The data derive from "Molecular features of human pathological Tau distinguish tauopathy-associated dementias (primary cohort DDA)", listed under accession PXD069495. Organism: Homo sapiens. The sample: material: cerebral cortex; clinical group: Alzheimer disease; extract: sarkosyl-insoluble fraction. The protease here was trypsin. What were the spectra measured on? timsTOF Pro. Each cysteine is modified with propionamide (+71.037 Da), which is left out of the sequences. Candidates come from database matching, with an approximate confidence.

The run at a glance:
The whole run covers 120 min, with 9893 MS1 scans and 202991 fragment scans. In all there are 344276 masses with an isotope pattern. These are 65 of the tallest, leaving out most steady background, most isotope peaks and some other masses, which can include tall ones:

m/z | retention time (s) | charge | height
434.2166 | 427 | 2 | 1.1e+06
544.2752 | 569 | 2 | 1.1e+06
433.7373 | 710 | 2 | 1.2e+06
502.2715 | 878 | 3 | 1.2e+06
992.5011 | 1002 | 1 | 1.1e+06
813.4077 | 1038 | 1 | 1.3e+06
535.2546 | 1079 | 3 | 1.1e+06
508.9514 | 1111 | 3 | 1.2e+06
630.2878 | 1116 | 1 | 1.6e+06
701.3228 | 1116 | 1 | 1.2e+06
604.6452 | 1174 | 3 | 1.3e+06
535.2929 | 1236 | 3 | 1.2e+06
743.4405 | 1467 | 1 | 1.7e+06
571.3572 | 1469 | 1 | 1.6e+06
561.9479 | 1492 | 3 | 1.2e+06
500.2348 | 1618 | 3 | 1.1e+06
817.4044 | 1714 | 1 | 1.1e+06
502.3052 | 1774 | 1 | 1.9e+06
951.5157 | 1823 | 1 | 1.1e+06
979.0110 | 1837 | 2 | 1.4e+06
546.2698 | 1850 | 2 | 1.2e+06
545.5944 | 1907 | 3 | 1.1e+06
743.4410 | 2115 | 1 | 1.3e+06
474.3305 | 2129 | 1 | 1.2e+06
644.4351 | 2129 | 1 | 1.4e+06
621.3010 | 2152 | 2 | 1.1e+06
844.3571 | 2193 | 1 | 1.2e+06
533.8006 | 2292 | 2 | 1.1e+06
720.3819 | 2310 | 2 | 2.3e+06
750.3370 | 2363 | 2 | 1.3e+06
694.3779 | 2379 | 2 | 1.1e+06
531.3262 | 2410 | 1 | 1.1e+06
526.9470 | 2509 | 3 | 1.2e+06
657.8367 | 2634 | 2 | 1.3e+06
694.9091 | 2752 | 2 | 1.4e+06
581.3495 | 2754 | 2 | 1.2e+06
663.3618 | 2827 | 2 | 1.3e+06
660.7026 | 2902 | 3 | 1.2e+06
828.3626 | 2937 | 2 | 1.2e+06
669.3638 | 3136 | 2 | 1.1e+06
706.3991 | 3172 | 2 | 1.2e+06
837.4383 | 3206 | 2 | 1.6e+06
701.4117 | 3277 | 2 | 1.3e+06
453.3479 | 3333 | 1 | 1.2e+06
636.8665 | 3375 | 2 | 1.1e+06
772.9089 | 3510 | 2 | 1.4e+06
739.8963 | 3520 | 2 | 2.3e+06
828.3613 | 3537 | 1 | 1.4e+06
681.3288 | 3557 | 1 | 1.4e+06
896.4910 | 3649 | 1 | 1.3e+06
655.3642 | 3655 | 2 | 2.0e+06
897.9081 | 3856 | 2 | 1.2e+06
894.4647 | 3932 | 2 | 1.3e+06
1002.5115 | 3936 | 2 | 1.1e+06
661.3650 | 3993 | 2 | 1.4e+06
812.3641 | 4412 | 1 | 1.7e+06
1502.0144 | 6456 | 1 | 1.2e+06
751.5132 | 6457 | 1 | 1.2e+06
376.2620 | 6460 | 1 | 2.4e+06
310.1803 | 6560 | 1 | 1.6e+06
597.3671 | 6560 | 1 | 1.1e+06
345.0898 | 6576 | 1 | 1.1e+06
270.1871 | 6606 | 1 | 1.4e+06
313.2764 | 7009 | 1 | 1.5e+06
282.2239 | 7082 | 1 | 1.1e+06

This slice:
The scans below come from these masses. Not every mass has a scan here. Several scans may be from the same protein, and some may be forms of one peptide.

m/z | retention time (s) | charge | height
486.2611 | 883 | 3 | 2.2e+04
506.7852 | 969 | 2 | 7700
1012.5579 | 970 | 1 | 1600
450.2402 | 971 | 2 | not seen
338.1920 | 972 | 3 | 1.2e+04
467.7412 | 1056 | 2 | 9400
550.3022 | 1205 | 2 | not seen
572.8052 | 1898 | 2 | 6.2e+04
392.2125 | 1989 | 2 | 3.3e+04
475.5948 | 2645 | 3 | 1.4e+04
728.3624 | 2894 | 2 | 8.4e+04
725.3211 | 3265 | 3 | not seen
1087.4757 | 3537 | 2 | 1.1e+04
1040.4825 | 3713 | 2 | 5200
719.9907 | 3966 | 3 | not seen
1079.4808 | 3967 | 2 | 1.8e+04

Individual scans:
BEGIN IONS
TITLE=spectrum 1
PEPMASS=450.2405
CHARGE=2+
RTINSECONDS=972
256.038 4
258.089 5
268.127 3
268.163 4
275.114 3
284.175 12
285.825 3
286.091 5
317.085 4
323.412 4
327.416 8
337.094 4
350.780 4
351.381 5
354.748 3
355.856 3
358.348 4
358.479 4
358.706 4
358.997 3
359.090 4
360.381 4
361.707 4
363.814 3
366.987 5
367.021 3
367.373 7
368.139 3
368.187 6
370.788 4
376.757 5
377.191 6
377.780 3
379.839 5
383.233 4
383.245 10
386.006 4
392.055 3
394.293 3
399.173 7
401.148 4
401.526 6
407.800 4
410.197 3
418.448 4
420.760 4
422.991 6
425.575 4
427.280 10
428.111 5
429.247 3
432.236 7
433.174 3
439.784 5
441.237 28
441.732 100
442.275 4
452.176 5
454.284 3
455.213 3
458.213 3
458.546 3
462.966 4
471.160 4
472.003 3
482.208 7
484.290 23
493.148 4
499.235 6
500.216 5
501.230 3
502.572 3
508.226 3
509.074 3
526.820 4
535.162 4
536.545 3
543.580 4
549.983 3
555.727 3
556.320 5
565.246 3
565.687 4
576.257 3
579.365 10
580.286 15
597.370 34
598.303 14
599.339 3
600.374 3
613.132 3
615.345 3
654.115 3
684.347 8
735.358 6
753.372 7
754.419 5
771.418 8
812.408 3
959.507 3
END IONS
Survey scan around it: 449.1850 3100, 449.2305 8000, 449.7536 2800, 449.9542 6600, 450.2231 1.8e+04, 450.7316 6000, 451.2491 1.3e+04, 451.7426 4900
Top hit: QCLTVHK (prob. 99%)
From: WD repeat-containing protein 1 (WDR1, O75083)
Matched peaks: a2+ (275.114); y2+ (284.175); b2-NH3+ (286.091); b6-H2O++ (368.187); b6++ (377.191); y3+ (383.245); b3-NH3+ (399.173); p-H2O++ (441.237); p-NH3++ (441.732); y4+ (484.290); b4-H2O+ (499.235); b4-NH3+ (500.216); y5-H2O+ (579.365); y5+ (597.370); b5-H2O+ (598.303); b6-H2O+ (735.358); b6+ (753.372); y6+ (771.418)

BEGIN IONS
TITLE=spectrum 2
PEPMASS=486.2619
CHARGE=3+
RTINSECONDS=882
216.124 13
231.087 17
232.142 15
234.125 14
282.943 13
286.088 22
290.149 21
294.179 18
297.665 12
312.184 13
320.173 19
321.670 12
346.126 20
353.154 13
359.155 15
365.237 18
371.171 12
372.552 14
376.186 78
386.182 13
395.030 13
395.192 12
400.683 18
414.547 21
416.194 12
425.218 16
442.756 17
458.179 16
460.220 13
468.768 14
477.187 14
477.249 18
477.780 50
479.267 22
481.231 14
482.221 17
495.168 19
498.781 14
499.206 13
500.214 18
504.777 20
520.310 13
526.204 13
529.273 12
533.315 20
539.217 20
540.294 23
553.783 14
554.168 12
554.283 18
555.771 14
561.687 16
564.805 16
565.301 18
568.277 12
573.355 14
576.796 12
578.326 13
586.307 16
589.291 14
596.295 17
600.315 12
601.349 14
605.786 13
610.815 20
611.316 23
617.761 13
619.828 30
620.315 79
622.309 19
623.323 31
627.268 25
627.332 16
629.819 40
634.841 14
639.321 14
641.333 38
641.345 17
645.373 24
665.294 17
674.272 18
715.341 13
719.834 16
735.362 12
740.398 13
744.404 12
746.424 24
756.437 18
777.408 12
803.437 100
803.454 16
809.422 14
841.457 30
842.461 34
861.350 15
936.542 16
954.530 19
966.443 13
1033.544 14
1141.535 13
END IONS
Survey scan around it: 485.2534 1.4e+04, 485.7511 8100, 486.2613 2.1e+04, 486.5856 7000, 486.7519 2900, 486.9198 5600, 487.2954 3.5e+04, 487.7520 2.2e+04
Top hit: SIQCLTVHKN[Deamidated]GGK (prob. 85%)
From: WD repeat-containing protein 1 (WDR1, O75083)
Matched peaks: y4-NH3+ (359.155); y4+ (376.186); y9-H2O++ (468.768); b8++ (477.249); y9++ (477.780); y10++ (564.805); y11-H2O++ (619.828); y11-NH3++ (620.315); y6+ (641.333); y7+ (740.398); y8+ (841.457); y9-H2O+ (936.542); y9+ (954.530)

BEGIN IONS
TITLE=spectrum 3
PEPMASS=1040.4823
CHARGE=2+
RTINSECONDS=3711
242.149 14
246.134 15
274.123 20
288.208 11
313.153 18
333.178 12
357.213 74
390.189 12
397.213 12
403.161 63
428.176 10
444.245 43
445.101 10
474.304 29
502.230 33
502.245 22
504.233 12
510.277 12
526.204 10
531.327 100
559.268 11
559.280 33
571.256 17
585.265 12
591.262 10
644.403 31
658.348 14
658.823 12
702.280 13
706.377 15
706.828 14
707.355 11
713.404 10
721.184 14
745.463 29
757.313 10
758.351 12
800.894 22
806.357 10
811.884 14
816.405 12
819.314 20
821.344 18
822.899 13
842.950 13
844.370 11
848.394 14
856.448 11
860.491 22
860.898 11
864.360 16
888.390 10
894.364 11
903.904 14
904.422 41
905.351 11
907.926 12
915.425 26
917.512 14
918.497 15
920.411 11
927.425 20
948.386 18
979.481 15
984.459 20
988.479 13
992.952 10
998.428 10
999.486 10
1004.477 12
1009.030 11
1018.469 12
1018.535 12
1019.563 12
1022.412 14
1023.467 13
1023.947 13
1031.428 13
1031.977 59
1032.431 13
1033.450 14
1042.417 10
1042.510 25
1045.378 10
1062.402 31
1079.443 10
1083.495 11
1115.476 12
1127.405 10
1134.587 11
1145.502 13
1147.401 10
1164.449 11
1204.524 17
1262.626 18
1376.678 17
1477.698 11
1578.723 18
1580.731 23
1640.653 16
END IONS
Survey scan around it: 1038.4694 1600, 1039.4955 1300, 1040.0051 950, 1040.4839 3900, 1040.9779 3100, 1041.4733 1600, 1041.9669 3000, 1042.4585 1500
Top hit: CVEVSDDQDTGDTLGSVLR (prob. 99%)
From: Ubiquitin-protein ligase E3B (UBE3B, Q7Z3V4)
Matched peaks: b2+ (274.123); y2+ (288.208); internal LGSV (357.213); b3+ (403.161); y4+ (474.304); b4+ (502.230); y5+ (531.327); b5-H2O+ (571.256); y6+ (644.403); y7+ (745.463); b7+ (819.314); y8+ (860.491); y17++ (903.904); y9+ (917.512); y10+ (1018.535); p-NH3++ (1031.977); b9-NH3+ (1045.378); b9+ (1062.402); y13+ (1376.678); y15+ (1578.723)

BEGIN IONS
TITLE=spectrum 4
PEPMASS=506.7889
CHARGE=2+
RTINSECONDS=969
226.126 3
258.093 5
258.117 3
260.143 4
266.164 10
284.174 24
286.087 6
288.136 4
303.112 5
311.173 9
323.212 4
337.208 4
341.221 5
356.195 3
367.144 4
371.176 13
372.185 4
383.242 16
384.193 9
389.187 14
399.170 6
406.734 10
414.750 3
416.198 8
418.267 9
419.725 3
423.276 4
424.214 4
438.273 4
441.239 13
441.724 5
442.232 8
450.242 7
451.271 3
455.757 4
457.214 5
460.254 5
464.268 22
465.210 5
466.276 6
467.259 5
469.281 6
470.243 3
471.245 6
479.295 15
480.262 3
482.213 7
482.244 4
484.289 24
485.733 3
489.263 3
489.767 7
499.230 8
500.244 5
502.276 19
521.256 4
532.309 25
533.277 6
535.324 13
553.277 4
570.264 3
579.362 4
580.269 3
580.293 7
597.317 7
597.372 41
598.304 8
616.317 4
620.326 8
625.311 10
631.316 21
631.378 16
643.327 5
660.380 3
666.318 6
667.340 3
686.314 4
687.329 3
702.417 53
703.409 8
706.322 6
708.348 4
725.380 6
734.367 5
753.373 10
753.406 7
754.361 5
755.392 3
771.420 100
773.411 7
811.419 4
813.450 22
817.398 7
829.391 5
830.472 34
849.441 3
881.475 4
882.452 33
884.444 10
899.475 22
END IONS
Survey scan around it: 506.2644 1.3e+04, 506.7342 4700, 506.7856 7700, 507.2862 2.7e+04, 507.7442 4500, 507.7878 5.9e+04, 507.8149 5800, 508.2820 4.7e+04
Against scan 1, this peptide measures about 113.10 Da heavier. Recurring here: scan 1's y2+, y3+, y4+, y5+ and y6+.
Top hit: IQCLTVHK (prob. 99%)
From: WD repeat-containing protein 1 (WDR1, O75083)
Matched peaks: y2-H2O+ (266.164); y2+ (284.174); internal CLT-H2O (371.176); y3+ (383.242); internal CLT (389.187); b3-NH3+ (399.170); b3+ (416.198); y7-H2O++ (441.239); y7++ (450.242); y4-H2O+ (466.276); y4-NH3+ (467.259); y4+ (484.289); y5-H2O+ (579.362); y5+ (597.372); y6-H2O+ (753.406); y6+ (771.420); y7-H2O+ (881.475); y7-NH3+ (882.452); y7+ (899.475)

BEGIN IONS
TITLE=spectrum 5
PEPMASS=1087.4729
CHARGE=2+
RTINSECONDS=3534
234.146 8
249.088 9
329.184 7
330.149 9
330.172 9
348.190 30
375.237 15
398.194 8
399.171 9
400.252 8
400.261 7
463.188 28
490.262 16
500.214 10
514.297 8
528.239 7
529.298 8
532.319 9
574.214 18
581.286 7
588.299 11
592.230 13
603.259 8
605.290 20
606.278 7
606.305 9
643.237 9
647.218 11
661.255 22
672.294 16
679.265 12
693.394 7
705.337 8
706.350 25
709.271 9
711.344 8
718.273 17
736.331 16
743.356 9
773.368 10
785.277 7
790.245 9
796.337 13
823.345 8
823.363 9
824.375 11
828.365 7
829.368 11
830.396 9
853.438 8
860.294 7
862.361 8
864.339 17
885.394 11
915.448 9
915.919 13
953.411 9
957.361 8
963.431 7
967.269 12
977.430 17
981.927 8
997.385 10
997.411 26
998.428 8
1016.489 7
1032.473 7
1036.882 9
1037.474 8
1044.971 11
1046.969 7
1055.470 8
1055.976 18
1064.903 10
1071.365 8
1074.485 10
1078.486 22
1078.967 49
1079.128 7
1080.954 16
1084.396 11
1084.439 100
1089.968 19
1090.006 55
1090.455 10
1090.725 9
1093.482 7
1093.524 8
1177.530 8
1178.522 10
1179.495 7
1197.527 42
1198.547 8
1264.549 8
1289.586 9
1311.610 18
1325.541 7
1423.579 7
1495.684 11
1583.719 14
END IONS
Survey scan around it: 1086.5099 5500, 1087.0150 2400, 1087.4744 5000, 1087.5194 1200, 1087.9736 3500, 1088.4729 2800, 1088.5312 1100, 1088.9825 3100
Top hit: M[Oxidation]TVDESGQLISCSMDDTVR (prob. 99%)
From: WD repeat-containing protein 1 (WDR1, O75083)
Matched peaks: b2+ (249.088); b3-H2O+ (330.149); y3+ (375.237); b4+ (463.188); y4+ (490.262); b5-H2O+ (574.214); b5+ (592.230); y5+ (605.290); b6-H2O+ (661.255); b6+ (679.265); b7-H2O+ (718.273); y6+ (736.331); y7+ (823.363); b8+ (864.339); y17++ (963.431); b9+ (977.430); y8+ (997.411); p-CH4SO++ (1055.470); p-CH4SO++ 13C (1055.976); p-H2O++ (1078.486); p-NH3++ (1078.967); y9+ (1084.439); b11+ (1177.530); y10-H2O+ (1179.495); y10+ (1197.527); y13+ (1495.684)

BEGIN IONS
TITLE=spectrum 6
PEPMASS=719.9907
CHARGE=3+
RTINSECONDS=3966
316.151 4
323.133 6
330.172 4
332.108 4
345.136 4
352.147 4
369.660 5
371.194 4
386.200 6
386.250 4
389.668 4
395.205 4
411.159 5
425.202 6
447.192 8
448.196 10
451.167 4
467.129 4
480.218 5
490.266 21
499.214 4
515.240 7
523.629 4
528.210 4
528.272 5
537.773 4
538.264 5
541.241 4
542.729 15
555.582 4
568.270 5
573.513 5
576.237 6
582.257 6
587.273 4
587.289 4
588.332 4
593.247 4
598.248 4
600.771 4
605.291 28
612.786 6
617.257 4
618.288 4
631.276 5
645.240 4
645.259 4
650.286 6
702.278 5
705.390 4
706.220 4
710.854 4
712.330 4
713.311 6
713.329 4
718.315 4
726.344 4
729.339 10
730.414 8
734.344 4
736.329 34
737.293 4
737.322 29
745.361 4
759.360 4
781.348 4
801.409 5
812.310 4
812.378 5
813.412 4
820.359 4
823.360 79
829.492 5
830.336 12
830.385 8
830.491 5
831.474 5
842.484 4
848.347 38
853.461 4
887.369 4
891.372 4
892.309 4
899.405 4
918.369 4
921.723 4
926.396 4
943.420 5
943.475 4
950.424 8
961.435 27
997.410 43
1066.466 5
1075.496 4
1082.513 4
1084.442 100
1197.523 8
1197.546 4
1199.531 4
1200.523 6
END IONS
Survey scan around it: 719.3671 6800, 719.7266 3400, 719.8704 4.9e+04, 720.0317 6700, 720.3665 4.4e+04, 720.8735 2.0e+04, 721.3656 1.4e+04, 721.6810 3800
Against scan 5, this peptide measures about 15.98 Da lighter. The peaks in common include that scan's y4+, y5+, y6+, y7+, y8+, y9+ and y10+. Moved by the same mass: scan 5's b5+ to 576.237, b8+ to 848.347, b9+ to 961.435.
Top hit: MTVDESGQLISCSMDDTVR (prob. 99%)
From: WD repeat-containing protein 1 (WDR1, O75083)
Matched peaks: internal TVD (316.151); internal DES (332.108); b4+ (447.192); y4+ (490.266); y8++ (499.214); y9++ (542.729); b5+ (576.237); y5-H2O+ (587.273); y5+ (605.291); b6-H2O+ (645.259); b7-H2O+ (702.278); y6-H2O+ (718.315); y6+ (736.329); y7+ (823.360); b8-H2O+ (830.336); b8+ (848.347); b9-H2O+ (943.420); b9+ (961.435); y8+ (997.410); y9+ (1084.442); y10+ (1197.523)

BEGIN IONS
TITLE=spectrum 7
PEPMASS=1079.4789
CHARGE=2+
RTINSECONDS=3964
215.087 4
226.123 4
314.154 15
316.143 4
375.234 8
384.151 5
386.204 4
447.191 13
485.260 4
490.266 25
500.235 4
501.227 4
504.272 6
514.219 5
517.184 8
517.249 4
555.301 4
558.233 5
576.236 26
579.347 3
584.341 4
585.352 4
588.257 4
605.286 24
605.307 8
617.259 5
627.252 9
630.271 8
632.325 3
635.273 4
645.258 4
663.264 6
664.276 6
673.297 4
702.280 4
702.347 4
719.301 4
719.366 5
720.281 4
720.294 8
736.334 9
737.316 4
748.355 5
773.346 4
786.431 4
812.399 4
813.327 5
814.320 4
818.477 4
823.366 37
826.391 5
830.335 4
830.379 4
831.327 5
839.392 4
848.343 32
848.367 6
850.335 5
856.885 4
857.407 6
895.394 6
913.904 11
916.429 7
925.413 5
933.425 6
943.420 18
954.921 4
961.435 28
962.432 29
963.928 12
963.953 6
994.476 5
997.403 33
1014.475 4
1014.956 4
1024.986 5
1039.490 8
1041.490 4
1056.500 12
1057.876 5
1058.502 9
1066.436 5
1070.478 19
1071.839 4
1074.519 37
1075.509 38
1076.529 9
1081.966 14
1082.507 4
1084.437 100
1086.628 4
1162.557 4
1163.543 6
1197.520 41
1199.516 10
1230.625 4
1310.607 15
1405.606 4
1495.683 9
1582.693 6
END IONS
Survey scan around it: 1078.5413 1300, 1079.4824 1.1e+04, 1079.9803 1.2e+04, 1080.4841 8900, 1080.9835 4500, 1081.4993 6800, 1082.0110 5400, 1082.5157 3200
Same neutral mass as scan 6, in a different charge state and at about the same time. The peaks in common include that scan's b9+, y4+, y5+, y6+, y7+, y8+, y9+ and y10+.
Top hit: MTVDESGQLISCSMDDTVR (prob. 99%)
From: WD repeat-containing protein 1 (WDR1, O75083)
Matched peaks: b2-H2O+ (215.087); b3-H2O+ (314.154); y3+ (375.234); internal SGQL (386.204); b4+ (447.191); y4+ (490.266); b5-H2O+ (558.233); b5+ (576.236); y5-NH3+ (588.257); y5+ (605.286); a6+ (635.273); b6-H2O+ (645.258); b6+ (663.264); b7-H2O+ (702.280); y6-NH3+ (719.301); b7+ (720.281); y6+ (736.334); y13++ (748.355); y7+ (823.366); b8-H2O+ (830.335); b8-NH3+ (831.327); b8+ (848.343); y16++ (913.904); b9-H2O+ (943.420); y17-NH3++ (954.921); b9+ (961.435); b9+ 13C (962.432); y8+ (997.403); b10-H2O+ (1056.500); y9-H2O+ (1066.436); p-H2O++ (1070.478); b10+ (1074.519); y9+ (1084.437); y10+ (1197.520); y11+ (1310.607); b13-NH3+ (1405.606); y13+ (1495.683); y14+ (1582.693)

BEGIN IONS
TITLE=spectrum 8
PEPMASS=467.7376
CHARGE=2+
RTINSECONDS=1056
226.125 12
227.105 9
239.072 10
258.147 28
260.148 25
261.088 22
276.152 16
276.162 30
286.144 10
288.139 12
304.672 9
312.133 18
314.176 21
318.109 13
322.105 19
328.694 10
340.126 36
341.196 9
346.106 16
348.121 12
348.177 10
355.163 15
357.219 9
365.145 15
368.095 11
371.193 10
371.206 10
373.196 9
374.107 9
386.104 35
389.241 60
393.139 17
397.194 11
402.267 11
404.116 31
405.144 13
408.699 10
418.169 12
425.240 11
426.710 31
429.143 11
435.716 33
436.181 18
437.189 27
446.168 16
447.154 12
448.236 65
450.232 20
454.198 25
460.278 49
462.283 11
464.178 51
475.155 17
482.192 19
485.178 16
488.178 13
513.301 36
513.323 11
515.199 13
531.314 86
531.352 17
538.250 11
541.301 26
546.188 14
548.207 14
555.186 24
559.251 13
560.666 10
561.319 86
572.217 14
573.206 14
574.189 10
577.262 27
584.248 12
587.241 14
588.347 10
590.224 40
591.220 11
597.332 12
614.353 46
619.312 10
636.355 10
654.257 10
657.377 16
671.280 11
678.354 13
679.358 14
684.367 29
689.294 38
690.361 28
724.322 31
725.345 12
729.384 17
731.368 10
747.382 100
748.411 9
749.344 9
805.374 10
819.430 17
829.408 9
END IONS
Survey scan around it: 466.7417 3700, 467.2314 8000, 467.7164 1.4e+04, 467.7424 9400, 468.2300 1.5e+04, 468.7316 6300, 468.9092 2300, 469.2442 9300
Top hit: D[Dehydrated]YSGQGVVK (prob. 25%); alternatively DYS[Dehydrated]GQGVVK (prob. 10%)
From: WD repeat-containing protein 1 (WDR1, O75083), if the peptide is right
Matched peaks, assuming the first: b2+ (261.088); y7-H2O++ (328.694); b3+ (348.121); b4+ (405.144); y5-NH3+ (513.301); b6-H2O+ (572.217); b6+ (590.224); b7-H2O+ (671.280); b7+ (689.294)

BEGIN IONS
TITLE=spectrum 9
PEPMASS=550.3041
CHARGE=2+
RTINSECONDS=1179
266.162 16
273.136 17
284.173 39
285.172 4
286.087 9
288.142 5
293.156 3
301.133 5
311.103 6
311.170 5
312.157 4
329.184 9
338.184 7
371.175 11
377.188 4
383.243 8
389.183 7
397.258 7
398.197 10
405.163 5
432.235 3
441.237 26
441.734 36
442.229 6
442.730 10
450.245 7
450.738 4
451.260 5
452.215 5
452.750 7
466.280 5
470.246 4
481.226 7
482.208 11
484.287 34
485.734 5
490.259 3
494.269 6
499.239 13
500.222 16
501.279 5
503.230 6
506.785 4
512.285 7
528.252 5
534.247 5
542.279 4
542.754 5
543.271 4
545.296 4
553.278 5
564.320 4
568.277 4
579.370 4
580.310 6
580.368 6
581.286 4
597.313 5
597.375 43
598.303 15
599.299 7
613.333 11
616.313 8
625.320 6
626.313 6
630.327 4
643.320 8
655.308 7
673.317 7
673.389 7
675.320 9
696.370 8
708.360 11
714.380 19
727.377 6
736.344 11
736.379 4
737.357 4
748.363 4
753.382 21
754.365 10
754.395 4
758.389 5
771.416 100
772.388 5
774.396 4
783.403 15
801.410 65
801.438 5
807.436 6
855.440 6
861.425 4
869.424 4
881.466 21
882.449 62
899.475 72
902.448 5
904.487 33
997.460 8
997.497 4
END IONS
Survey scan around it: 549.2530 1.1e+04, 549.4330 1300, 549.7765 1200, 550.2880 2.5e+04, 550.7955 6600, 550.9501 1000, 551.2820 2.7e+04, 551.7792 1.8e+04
Compared with scan 4, the neutral mass is about 87.03 Da heavier. The peaks in common include that scan's y2+, y3+, y4+, y5+, y6+, y7+ and y7++. Moved by the same mass: scan 4's b3+ to 503.230 (b4+ here).
Top hit: SIQCLTVHK (prob. 99%)
From: WD repeat-containing protein 1 (WDR1, O75083)
Matched peaks: y2-H2O+ (266.162); y2+ (284.173); b3-H2O+ (311.170); b3-NH3+ (312.157); b3+ (329.184); internal TVH (338.184); y3+ (383.243); y7-H2O++ (441.237); y7-NH3++ (441.734); y7++ (450.245); y4-H2O+ (466.280); y4+ (484.287); b4+ (503.230); y8++ (506.785); y5-H2O+ (579.370); y5+ (597.375); b5-H2O+ (598.303); b5+ (616.313); y6-NH3+ (754.395); y6+ (771.416); y7-H2O+ (881.466); y7-NH3+ (882.449); y7+ (899.475)
Probably co-isolated: NWSTTDIHK/2 at m/z 551.27, with b2+ (301.133); y3+ (397.258); y4+ (512.285); y5+ (613.333); y6+ (714.380); y7+ (801.410)

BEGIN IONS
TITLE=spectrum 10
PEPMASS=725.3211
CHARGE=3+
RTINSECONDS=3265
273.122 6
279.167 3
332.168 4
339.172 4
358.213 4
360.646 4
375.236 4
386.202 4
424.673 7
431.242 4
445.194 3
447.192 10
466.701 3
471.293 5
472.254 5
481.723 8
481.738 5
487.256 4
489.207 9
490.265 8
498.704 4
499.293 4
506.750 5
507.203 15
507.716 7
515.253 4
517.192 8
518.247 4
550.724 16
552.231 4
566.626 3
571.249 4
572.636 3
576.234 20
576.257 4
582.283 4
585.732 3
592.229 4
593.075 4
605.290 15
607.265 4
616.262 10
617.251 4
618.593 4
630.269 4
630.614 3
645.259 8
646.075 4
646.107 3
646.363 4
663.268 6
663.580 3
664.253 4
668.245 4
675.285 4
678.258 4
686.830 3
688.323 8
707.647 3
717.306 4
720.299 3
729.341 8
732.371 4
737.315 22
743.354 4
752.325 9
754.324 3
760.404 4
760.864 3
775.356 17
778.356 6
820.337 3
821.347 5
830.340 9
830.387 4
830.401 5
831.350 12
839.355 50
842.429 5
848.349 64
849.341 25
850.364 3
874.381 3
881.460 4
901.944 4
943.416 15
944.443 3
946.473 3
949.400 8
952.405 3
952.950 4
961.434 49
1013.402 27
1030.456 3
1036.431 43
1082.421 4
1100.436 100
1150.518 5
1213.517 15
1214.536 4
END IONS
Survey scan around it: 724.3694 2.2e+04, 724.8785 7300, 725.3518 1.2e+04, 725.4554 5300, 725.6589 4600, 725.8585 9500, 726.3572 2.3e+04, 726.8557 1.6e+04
Same neutral mass as scan 5, in a different charge state, but 4 min earlier. A modification may sit on another residue here, which would move the fragments between the two sites. Shared peaks include scan 5's y3+, y4+ and y5+.
Top hit: MTVDESGQLISCSM[Oxidation]DDTVR (prob. 99%)
From: WD repeat-containing protein 1 (WDR1, O75083)
Matched peaks: internal SGQ (273.122); b3+ (332.168); y3-NH3+ (358.213); y3+ (375.236); internal SGQL (386.202); internal TVDE (445.194); b4+ (447.192); y4-H2O+ (472.254); y4+ (490.265); y8++ (507.203); y9++ (550.724); b5+ (576.234); y5+ (605.290); y10++ (607.265); b6-H2O+ (645.259); b6+ (663.268); y6+ (752.325); y7-CH4SO+ (775.356); y7-H2O+ (821.347); b8-H2O+ (830.340); y7+ (839.355); b8+ (848.349); b9-H2O+ (943.416); b9+ (961.434); y8+ (1013.402); y9-H2O+ (1082.421); y9+ (1100.436); y10+ (1213.517)

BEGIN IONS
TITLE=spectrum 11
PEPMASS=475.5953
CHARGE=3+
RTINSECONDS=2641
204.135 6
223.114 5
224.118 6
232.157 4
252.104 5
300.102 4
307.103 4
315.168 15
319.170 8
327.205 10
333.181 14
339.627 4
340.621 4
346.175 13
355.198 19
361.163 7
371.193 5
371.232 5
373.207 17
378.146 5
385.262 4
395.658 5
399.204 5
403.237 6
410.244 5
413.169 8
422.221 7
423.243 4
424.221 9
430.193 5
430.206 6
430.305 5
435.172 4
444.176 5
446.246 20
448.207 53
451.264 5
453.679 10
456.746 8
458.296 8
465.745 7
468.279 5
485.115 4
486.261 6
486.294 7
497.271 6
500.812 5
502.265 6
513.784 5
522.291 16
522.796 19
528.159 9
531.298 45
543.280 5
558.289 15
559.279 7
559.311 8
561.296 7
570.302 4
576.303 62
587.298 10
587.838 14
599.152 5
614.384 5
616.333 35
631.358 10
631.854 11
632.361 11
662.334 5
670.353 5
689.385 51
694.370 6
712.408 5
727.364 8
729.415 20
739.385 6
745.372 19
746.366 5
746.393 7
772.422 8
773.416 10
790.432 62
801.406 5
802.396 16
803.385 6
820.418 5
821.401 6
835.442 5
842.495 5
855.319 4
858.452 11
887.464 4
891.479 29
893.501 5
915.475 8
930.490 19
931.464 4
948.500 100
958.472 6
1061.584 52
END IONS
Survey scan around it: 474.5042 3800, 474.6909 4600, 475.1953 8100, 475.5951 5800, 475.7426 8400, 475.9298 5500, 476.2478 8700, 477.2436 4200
Top hit: YSILGTTLKDEGK (prob. 99%)
From: WD repeat-containing protein 1 (WDR1, O75083)
Matched peaks: y2+ (204.135); y3-H2O+ (315.168); y3+ (333.181); b3-H2O+ (346.175); internal SILG (371.232); internal LGTT (373.207); y4-H2O+ (430.193); y8++ (446.246); y4+ (448.207); y9-H2O++ (465.745); internal LKDE (486.261); y10-H2O++ (522.291); y10-H2O++ 13C (522.796); y10++ (531.298); y5-H2O+ (558.289); y5-NH3+ (559.279); y5+ (576.303); y11++ (587.838); y12++ (631.358); y12++ 13C (631.854); y12++ 13C2 (632.361); y6+ (689.385); y7-H2O+ (772.422); y7-NH3+ (773.416); y7+ (790.432); y8+ (891.479); y9-H2O+ (930.490); y9-NH3+ (931.464); y9+ (948.500); y10+ (1061.584)

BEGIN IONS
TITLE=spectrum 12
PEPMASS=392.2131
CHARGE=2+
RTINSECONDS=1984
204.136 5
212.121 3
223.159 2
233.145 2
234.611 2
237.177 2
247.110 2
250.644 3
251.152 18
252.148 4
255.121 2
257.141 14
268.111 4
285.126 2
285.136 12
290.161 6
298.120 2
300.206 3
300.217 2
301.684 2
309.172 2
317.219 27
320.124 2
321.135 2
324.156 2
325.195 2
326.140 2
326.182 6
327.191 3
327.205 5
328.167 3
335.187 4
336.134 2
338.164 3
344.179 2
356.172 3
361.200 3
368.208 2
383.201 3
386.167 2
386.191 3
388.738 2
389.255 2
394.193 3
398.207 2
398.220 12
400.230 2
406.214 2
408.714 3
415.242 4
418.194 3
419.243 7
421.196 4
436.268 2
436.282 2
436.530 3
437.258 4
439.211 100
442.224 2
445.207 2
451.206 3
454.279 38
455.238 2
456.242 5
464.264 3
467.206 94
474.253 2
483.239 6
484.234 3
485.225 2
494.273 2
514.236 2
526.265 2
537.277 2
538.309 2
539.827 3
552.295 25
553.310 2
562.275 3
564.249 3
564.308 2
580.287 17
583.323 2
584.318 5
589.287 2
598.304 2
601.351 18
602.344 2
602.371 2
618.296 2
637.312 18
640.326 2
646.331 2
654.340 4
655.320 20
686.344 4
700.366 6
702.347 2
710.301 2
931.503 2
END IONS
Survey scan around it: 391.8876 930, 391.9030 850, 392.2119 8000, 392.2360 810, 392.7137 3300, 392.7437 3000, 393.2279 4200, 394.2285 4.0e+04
Top hit: no peptide assigned

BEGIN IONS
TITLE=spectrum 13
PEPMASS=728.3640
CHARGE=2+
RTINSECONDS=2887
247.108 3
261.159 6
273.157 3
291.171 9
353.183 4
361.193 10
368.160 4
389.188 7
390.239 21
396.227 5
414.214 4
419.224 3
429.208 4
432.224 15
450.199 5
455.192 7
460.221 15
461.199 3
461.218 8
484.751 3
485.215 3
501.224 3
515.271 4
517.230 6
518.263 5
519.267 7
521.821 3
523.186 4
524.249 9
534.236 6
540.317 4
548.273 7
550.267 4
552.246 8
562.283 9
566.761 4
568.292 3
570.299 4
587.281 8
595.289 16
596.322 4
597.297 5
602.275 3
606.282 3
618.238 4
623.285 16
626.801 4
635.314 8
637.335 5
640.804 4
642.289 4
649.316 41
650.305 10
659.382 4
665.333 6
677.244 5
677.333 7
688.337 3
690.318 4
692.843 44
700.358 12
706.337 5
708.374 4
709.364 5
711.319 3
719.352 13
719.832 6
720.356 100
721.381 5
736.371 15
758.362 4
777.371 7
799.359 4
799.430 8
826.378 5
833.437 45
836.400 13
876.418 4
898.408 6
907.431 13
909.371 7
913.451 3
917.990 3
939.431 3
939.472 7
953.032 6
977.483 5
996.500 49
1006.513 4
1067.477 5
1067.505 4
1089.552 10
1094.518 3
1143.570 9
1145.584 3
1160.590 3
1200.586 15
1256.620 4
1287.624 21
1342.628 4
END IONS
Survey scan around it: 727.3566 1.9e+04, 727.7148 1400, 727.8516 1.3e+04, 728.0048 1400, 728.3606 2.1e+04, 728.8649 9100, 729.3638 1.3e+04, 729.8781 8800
Top hit: APSGFYIASGDVSGK (prob. 99%)
From: WD repeat-containing protein 1 (WDR1, O75083)
Matched peaks: y3-H2O+ (273.157); y3+ (291.171); internal GFY (368.160); y4+ (390.239); a5+ (432.224); internal SGFY (455.192); b5+ (460.221); internal PSGFY (552.246); y6+ (562.283); a6+ (595.289); b6+ (623.285); y13-H2O++ (635.314); y7+ (649.316); internal PSGFYI (665.333); y14++ (692.843); a7+ (708.374); p-H2O++ (719.352); y8+ (720.356); b7+ (736.371); y9+ (833.437); b9-H2O+ (876.418); y10+ (996.500); y11+ (1143.570); y12+ (1200.586); y13+ (1287.624)

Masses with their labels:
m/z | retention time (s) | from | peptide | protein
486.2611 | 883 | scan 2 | SIQCLTVHKN[Deamidated]GGK | WDR1
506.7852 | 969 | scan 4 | IQCLTVHK | WDR1
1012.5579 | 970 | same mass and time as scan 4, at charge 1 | IQCLTVHK | WDR1
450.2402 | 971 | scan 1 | QCLTVHK | WDR1
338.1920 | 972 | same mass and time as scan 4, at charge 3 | IQCLTVHK | WDR1
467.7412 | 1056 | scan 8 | D[Dehydrated]YSGQGVVK (only a guess) | WDR1, if the peptide is right
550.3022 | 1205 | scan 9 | SIQCLTVHK | WDR1
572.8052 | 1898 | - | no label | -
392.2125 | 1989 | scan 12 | no label | -
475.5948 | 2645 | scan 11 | YSILGTTLKDEGK | WDR1
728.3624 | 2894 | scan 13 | APSGFYIASGDVSGK | WDR1
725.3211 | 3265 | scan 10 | MTVDESGQLISCSM[Oxidation]DDTVR | WDR1
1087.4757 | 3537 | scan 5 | M[Oxidation]TVDESGQLISCSMDDTVR | WDR1
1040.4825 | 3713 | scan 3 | CVEVSDDQDTGDTLGSVLR | UBE3B
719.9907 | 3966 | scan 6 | MTVDESGQLISCSMDDTVR | WDR1
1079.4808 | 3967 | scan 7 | MTVDESGQLISCSMDDTVR | WDR1

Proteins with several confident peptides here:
- Scans 1, 2, 4, 5, 6, 7, 9, 10, 11 and 13: 7 peptides of WD repeat-containing protein 1 (WDR1, O75083). These scans cover residues 67-81, 322-334, 371-389 and 472-484 of its 606 residues. Scan 8 may belong here too.